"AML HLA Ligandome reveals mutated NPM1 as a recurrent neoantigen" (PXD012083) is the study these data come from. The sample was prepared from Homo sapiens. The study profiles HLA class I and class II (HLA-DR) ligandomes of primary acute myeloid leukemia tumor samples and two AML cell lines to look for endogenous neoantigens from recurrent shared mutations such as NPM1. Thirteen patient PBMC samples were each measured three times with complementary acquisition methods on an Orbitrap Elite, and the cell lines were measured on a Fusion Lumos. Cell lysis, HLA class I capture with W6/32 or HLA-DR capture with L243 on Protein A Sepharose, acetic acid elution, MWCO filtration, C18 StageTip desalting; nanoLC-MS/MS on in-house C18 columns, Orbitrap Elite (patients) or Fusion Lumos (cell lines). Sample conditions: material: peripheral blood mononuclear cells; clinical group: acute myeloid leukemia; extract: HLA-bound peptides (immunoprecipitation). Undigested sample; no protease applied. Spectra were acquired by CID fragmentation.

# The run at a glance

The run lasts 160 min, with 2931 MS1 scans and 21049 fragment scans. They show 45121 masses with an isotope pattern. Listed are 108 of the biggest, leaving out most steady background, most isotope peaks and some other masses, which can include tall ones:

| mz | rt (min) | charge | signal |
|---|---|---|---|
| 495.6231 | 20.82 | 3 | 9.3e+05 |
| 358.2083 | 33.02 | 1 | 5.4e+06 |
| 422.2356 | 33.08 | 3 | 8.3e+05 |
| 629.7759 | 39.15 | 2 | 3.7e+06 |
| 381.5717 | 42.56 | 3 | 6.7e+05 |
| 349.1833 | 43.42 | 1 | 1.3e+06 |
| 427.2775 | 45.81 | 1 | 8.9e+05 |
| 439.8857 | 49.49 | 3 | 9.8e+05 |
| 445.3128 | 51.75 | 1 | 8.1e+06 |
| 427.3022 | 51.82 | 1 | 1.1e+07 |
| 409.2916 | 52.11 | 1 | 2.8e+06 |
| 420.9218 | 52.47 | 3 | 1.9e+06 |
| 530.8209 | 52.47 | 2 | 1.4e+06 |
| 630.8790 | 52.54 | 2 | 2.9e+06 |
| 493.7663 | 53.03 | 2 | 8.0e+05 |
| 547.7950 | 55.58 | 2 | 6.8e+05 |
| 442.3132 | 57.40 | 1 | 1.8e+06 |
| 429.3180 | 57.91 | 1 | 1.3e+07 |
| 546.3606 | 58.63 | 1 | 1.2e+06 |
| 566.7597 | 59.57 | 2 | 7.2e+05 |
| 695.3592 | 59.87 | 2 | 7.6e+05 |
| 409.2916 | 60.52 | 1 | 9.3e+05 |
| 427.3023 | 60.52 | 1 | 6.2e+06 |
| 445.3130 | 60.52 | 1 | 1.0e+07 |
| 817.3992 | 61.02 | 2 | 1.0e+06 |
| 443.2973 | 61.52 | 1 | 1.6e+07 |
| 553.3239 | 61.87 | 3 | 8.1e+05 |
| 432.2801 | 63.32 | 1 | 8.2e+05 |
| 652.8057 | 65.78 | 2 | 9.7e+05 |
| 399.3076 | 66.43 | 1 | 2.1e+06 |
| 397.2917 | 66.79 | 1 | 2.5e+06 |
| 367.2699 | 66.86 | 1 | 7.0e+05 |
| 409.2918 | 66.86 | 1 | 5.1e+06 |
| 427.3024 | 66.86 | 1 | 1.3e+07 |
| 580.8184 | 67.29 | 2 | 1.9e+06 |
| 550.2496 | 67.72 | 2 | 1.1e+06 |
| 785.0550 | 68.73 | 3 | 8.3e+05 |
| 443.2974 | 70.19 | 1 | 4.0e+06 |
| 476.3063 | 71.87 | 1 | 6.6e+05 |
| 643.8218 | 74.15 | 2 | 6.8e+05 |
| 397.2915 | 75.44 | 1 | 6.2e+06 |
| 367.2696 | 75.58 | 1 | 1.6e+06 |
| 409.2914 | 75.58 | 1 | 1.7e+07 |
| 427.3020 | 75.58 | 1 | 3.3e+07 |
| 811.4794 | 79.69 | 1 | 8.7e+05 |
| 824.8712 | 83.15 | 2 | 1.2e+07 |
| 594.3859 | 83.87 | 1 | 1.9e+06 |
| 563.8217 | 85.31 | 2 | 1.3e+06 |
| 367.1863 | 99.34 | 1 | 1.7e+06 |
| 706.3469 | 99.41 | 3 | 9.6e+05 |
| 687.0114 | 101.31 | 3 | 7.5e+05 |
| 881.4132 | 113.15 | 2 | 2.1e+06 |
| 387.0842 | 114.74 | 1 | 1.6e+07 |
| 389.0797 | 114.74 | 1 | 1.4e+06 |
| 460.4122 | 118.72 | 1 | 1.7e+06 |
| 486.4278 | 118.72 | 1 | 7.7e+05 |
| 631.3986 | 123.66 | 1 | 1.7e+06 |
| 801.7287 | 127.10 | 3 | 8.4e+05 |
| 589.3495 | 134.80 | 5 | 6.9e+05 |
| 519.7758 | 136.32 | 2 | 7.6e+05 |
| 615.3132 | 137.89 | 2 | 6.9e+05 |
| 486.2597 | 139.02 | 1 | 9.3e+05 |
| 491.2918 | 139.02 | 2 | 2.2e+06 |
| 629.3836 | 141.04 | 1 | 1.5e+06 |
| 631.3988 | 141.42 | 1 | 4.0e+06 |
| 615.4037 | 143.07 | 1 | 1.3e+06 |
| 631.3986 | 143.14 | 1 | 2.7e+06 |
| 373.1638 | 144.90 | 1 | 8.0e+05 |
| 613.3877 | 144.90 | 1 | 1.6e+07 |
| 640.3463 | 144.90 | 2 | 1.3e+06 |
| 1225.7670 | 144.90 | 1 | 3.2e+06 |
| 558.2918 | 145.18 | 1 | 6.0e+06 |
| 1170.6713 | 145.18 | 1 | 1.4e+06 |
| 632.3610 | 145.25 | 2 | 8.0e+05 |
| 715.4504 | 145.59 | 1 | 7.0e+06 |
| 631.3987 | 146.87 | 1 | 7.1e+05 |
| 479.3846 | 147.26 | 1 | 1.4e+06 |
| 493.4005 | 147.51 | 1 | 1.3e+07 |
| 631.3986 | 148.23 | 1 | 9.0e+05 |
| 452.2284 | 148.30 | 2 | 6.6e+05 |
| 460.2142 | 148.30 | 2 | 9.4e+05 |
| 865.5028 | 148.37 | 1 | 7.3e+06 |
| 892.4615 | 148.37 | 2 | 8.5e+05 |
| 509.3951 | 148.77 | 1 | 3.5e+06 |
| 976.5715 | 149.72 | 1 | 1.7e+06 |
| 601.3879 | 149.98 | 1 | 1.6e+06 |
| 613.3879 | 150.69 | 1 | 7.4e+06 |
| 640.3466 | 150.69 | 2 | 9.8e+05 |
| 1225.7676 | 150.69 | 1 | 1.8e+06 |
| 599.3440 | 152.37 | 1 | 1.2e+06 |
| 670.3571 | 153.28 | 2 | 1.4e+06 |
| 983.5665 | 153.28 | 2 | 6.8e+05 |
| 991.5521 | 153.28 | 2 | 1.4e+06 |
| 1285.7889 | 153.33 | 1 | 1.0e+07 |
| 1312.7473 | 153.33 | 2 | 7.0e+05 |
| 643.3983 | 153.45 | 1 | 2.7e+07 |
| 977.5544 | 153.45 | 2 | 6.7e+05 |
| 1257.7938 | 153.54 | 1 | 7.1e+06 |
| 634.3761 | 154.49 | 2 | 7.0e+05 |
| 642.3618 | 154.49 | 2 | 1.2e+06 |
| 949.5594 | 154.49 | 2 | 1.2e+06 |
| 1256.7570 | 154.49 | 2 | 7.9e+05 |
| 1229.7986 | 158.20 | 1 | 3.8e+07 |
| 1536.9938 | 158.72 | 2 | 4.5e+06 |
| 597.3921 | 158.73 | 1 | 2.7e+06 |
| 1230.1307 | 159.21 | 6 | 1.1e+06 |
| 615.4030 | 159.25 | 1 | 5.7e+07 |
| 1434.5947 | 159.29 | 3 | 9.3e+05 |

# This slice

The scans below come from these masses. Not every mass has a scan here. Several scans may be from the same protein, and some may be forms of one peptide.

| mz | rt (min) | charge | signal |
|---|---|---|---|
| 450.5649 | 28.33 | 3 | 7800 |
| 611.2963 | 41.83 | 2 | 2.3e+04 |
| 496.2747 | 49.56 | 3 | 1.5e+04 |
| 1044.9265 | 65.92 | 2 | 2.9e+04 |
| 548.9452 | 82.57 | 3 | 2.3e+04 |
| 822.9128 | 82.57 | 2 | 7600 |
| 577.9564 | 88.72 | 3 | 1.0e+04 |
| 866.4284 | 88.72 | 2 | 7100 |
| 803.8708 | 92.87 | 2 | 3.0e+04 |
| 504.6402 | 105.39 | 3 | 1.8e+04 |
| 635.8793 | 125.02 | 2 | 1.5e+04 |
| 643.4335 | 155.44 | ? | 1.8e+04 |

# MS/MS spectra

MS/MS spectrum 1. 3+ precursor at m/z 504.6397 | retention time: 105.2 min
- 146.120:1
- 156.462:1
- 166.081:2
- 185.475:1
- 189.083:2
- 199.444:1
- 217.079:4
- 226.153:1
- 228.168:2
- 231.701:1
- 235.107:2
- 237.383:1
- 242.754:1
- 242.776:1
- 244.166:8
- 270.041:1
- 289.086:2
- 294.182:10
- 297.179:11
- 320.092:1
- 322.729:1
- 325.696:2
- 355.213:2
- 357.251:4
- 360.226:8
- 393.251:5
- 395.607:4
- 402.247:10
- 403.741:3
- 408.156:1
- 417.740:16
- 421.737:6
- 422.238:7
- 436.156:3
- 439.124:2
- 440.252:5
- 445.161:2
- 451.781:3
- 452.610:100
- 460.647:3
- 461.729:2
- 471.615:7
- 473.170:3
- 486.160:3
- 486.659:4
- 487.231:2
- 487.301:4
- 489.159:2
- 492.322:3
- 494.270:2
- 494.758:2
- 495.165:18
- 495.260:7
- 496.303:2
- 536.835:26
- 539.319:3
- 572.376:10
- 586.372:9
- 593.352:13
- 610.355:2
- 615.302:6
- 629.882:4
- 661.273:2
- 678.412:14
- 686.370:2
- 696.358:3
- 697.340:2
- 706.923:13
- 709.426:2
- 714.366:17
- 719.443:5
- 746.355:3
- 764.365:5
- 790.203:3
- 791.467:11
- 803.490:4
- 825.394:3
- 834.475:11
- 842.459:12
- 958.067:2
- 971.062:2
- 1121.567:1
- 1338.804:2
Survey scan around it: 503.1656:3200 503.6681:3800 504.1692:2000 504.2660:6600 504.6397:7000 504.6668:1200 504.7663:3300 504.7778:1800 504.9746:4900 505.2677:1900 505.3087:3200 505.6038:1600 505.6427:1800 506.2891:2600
Matched peaks:
a3	226.153
y5²⁺	297.179
y7²⁺	402.247
b5-H2O	422.238
b5	440.252
y8²⁺	451.781
y13³⁺	452.610
y14³⁺	471.615
y9²⁺	487.301
y4	496.303
y10²⁺	536.835
b6	539.319
y11²⁺	586.372
y5	593.352
b7	610.355
y12²⁺	629.882
y13²⁺	678.412
y14²⁺	706.923
b8	709.426
y7	803.490
ID: VGPSVVAVPLPLHRA, 0.99
Protein: Alpha-2-HS-glycoprotein (AHSG, P12763, Bos taurus), a common contaminant

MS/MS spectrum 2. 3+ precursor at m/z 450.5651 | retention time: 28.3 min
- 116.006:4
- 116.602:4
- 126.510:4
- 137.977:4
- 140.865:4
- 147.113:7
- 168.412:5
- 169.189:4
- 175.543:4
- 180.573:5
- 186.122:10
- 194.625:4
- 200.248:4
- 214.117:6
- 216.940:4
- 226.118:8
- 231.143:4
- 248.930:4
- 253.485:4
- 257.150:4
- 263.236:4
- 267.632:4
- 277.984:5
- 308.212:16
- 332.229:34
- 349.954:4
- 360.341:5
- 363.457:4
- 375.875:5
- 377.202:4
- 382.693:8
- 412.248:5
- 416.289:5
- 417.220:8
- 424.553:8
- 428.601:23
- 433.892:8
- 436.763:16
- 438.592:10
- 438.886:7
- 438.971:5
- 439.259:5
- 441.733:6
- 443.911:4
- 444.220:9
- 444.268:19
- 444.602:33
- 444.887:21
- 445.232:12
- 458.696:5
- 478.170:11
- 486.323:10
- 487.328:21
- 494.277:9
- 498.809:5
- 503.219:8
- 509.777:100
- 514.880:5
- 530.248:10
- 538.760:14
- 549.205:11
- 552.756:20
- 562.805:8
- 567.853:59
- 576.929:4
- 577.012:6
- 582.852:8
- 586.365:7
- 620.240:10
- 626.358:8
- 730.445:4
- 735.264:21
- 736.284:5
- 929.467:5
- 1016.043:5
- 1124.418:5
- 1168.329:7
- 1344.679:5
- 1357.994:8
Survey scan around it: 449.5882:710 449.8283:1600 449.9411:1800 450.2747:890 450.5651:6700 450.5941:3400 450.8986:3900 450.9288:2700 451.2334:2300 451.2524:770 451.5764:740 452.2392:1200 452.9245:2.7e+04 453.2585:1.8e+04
Matched peaks:
y1	147.113
y6²⁺	308.212
y4	416.289
y9²⁺	436.763
prec-NH3³⁺	444.887
b9-H2O²⁺	458.696
b4	478.170
y5	487.328
y10²⁺	494.277
b10²⁺	503.219
b5	549.205
b11²⁺	552.756
y11²⁺	562.805
b6	620.240
y7	730.445
b7	735.264
ID: [Gln->pyro-Glu]-QNHDAADKAAVVK, 0.99
Protein: Heterogeneous nuclear ribonucleoprotein A0 (HNRNPA0, Q13151)

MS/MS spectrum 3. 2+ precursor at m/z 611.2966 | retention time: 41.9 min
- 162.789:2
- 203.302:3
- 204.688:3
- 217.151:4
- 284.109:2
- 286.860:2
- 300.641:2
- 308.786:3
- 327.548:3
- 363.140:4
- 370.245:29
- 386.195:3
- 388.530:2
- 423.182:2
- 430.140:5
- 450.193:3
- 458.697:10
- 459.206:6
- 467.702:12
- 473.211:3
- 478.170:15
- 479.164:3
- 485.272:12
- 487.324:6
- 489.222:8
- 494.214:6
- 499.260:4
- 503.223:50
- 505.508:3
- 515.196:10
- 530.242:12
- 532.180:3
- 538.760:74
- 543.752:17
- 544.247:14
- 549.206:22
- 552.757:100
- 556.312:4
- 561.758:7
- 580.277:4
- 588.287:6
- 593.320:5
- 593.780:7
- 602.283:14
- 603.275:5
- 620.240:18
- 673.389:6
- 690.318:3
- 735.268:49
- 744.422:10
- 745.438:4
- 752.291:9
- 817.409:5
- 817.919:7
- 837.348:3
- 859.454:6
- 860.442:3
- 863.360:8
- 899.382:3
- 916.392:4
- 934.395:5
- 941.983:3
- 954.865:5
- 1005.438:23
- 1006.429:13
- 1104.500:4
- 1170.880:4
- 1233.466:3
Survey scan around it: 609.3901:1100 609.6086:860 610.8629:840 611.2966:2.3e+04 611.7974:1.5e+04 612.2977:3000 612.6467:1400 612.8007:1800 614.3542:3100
Compared with scan 2, this peptide measures about 128.09 Da lighter. Recurring here: scan 2's b4, b5, b6, b7, b10²⁺ and b11²⁺.
Matched peaks:
y2	217.151
b3	363.140
int(KAAV)	370.245
b8-H2O²⁺	423.182
b9-H2O²⁺	458.697
b9²⁺	467.702
b4	478.170
y5	487.324
b10-H2O²⁺	494.214
b10²⁺	503.223
b5-NH3	532.180
b11-H2O²⁺	543.752
b11-NH3²⁺	544.247
b5	549.206
b11²⁺	552.757
prec-H2O²⁺	602.283
b6	620.240
y7	673.389
b7	735.268
y8	744.422
y9	859.454
b8	863.360
b9-H2O	916.392
b9	934.395
b10	1005.438
b11	1104.500
ID: [Gln->pyro-Glu]-QNHDAADKAAVV, 0.99
Protein: Heterogeneous nuclear ribonucleoprotein A0 (HNRNPA0, Q13151)

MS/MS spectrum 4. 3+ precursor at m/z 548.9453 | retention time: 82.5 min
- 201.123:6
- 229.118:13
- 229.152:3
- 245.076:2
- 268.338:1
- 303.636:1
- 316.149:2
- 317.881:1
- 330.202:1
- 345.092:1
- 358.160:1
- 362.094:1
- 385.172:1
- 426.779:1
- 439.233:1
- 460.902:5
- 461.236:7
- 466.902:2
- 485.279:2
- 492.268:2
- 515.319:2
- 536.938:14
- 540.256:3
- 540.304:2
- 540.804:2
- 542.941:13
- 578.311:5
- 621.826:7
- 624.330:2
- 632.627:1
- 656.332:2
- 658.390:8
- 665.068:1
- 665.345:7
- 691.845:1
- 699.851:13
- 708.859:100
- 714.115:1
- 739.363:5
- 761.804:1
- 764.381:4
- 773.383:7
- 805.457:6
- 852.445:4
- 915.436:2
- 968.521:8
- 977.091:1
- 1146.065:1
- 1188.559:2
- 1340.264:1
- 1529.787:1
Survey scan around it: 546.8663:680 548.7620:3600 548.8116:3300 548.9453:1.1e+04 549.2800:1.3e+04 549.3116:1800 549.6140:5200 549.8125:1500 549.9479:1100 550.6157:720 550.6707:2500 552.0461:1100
Matched peaks:
a2	201.123
b2	229.118
y2	229.152
b3	316.149
y3	330.202
b4-H2O	385.172
y9²⁺	485.279
y5	515.319
prec-H2O³⁺	542.941
y11²⁺	578.311
y12²⁺	621.826
y13-H2O²⁺	656.332
y13²⁺	665.345
y14-H2O²⁺	699.851
y14²⁺	708.859
y15-H2O²⁺	764.381
y15²⁺	773.383
ID: VESSSGEAFHVGKTPI, 0.99
Protein: Alpha-2-HS-glycoprotein (AHSG, P12763, Bos taurus), a common contaminant

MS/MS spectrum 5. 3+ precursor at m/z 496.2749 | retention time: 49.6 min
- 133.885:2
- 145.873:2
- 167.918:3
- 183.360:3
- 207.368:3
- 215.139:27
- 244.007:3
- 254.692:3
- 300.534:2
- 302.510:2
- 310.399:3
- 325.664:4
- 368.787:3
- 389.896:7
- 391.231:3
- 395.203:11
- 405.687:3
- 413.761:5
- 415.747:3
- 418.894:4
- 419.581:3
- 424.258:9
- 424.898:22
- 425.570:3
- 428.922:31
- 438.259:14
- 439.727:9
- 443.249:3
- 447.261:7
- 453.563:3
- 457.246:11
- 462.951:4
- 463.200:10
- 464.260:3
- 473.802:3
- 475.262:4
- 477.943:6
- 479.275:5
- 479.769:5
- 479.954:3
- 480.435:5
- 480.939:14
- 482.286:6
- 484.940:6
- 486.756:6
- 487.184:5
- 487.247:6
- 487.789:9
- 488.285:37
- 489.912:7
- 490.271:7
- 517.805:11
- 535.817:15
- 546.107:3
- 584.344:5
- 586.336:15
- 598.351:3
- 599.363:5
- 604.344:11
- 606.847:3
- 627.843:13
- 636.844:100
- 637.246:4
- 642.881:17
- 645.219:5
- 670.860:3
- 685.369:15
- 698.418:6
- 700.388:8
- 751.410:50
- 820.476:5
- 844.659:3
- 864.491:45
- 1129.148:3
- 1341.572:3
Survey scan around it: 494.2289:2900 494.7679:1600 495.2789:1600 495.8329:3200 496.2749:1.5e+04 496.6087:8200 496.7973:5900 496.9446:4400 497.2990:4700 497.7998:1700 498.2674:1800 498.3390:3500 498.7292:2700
Matched peaks:
y2	215.139
b7²⁺	395.203
y7²⁺	413.761
y11³⁺	428.922
y8²⁺	482.286
prec-H2O³⁺	490.271
y9²⁺	517.805
y10²⁺	586.336
b11-H2O²⁺	627.843
b11²⁺	636.844
y11²⁺	642.881
b12²⁺	685.369
y6	698.418
y12²⁺	700.388
ID: SDLHAHKLRVDPV, 0.99
Protein: Hemoglobin subunit alpha (HBA, P01966, Bos taurus) (or a close relative), a common contaminant

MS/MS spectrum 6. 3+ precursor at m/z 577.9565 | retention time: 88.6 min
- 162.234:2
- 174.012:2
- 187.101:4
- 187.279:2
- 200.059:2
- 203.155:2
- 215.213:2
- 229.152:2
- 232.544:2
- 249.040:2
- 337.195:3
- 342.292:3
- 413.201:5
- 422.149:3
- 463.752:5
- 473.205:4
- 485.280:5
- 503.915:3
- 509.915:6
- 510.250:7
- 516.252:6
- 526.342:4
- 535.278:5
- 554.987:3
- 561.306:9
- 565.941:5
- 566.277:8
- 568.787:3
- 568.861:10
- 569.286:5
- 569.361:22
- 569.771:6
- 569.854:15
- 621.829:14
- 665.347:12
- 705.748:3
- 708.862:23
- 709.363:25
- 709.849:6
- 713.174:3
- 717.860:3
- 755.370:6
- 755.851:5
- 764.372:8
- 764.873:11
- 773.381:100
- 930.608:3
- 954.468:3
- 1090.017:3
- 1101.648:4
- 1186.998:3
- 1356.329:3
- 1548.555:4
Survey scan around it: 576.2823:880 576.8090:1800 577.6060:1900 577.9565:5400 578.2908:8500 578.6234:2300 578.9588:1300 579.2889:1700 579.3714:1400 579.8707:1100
Relative to scan 4, this peptide measures about 87.03 Da heavier. The peaks in common include scan 4's y2, y9²⁺, y12²⁺, y13²⁺, y14²⁺ and y15²⁺.
Matched peaks:
y2	229.152
y9²⁺	485.280
y12²⁺	621.829
y13²⁺	665.347
y14²⁺	708.862
y14²⁺ M+1	709.363
y15-H2O²⁺	764.372
y15-NH3²⁺	764.873
y15²⁺	773.381
ID: SVESSSGEAFHVGKTPI, 0.90
Protein: Alpha-2-HS-glycoprotein (AHSG, P12763, Bos taurus), a common contaminant

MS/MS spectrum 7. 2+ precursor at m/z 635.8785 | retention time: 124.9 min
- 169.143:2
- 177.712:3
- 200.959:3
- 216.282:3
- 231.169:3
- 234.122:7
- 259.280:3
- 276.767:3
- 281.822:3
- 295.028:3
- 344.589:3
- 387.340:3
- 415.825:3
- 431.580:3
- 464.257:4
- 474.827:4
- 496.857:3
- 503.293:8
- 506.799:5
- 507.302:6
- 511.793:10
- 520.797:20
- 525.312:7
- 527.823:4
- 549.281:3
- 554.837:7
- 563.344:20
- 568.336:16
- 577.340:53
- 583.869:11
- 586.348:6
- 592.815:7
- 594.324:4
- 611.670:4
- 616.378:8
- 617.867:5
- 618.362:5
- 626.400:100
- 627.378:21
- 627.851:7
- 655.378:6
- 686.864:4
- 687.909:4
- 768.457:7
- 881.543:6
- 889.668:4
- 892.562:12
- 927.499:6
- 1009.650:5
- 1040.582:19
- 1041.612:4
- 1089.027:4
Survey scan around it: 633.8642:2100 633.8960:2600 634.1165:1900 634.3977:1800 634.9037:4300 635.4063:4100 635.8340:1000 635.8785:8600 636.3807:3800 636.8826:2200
Matched peaks:
y2	231.169
a2	234.122
b8²⁺	464.257
b4	503.293
b9-H2O²⁺	511.793
b9²⁺	520.797
y5	568.336
b10²⁺	577.340
b5	616.378
prec-NH3²⁺	627.378
y6	655.378
y7	768.457
y8	881.543
b8	927.499
y9	1009.650
b9	1040.582
ID: NFKLLSHSLLV, 0.99
Protein: Hemoglobin subunit alpha (HBA, P01966, Bos taurus) (or a close relative), a common contaminant

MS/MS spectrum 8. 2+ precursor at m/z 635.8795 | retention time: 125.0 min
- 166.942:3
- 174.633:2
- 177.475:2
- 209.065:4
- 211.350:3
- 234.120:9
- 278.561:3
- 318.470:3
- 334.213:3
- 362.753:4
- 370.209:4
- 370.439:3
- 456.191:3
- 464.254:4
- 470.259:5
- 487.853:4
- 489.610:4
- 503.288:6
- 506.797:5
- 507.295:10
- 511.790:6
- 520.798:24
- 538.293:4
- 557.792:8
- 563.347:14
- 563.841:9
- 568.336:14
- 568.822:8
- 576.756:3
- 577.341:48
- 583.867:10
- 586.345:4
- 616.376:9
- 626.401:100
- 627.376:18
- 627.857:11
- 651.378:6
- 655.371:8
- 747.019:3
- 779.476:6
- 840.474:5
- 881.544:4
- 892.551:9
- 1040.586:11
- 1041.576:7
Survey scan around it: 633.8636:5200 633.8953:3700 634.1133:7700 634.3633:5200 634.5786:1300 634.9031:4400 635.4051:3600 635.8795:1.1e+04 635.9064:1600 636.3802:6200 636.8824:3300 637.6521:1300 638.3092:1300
The same precursor as scan 7 and at about the same time. Recurring here: scan 7's b5, b8²⁺, b9, b9²⁺, b10²⁺, y5, y6 and y8.
Matched peaks:
a2	234.120
b8²⁺	464.254
b4	503.288
b9-H2O²⁺	511.790
b9²⁺	520.798
y5	568.336
b10-NH3²⁺	568.822
b10²⁺	577.341
b5	616.376
prec-NH3²⁺	627.376
y6	655.371
b7	840.474
y8	881.544
b9	1040.586
ID: NFKLLSHSLLV, 0.99
Protein: Hemoglobin subunit alpha (HBA, P01966, Bos taurus) (or a close relative), a common contaminant

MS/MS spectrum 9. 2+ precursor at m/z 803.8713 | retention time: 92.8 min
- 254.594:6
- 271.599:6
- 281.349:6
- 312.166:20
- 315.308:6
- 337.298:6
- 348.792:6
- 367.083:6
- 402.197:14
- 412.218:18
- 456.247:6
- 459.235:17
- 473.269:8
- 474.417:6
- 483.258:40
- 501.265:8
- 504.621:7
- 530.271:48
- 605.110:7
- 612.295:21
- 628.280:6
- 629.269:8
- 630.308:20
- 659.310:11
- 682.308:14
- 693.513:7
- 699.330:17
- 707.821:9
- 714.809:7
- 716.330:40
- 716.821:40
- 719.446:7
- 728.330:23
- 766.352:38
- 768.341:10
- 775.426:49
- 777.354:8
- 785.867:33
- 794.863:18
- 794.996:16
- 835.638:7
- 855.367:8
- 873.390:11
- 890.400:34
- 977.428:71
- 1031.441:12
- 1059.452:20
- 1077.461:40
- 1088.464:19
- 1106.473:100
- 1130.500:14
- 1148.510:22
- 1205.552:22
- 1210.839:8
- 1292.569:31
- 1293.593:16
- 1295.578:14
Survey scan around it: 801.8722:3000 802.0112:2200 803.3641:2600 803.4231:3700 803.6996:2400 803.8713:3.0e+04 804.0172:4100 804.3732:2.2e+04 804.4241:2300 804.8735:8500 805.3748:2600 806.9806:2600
Matched peaks:
y3	312.166
b5	402.197
y4	459.235
a6	473.269
b6-H2O	483.258
b6	501.265
y5	530.271
b7-H2O	612.295
b7	630.308
y6	659.310
y14²⁺	682.308
b8-H2O	699.330
b15-H2O²⁺	707.821
y7	716.330
b15²⁺	716.821
b16²⁺	766.352
prec-H2O²⁺	794.863
b10-H2O	873.390
y9	890.400
y10	977.428
b12-H2O	1059.452
b12	1077.461
y11-H2O	1088.464
y11	1106.473
b13-H2O	1130.500
b13	1148.510
y12	1205.552
y13	1292.569
b14	1295.578
ID: SGVASVESSSGEAFHVG, 0.99
Protein: Alpha-2-HS-glycoprotein (AHSG, P12763, Bos taurus), a common contaminant

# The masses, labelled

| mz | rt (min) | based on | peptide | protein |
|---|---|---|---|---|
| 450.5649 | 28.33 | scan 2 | [Gln->pyro-Glu]-QNHDAADKAAVVK | HNRNPA0 |
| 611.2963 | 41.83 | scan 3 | [Gln->pyro-Glu]-QNHDAADKAAVV | HNRNPA0 |
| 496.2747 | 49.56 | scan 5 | SDLHAHKLRVDPV | HBA of Bos taurus (or a close relative), a contaminant |
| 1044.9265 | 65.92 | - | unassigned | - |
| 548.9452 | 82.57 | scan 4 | VESSSGEAFHVGKTPI | AHSG of Bos taurus, a contaminant |
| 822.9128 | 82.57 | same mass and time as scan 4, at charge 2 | VESSSGEAFHVGKTPI | AHSG of Bos taurus, a contaminant |
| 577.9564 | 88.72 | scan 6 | SVESSSGEAFHVGKTPI | AHSG of Bos taurus, a contaminant |
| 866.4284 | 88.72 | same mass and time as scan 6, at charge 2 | SVESSSGEAFHVGKTPI | AHSG of Bos taurus, a contaminant |
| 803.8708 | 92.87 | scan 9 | SGVASVESSSGEAFHVG | AHSG of Bos taurus, a contaminant |
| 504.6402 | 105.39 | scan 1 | VGPSVVAVPLPLHRA | AHSG of Bos taurus, a contaminant |
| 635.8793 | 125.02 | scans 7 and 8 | NFKLLSHSLLV | HBA of Bos taurus (or a close relative), a contaminant |
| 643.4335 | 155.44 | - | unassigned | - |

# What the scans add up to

- Scans 1, 4, 6 and 9: 4 peptides of Alpha-2-HS-glycoprotein (AHSG, P12763, Bos taurus), a common contaminant. These scans cover residues 293-307 and 316-336 of its 359 residues.
- Scans 2 and 3: 2 peptides of Heterogeneous nuclear ribonucleoprotein A0 (HNRNPA0, Q13151). These scans cover residues 147-159 of its 305 residues.
- Scans 5, 7 and 8: 2 peptides of Hemoglobin subunit alpha (HBA, P01966, Bos taurus), a common contaminant. These scans cover residues 85-108 of its 142 residues.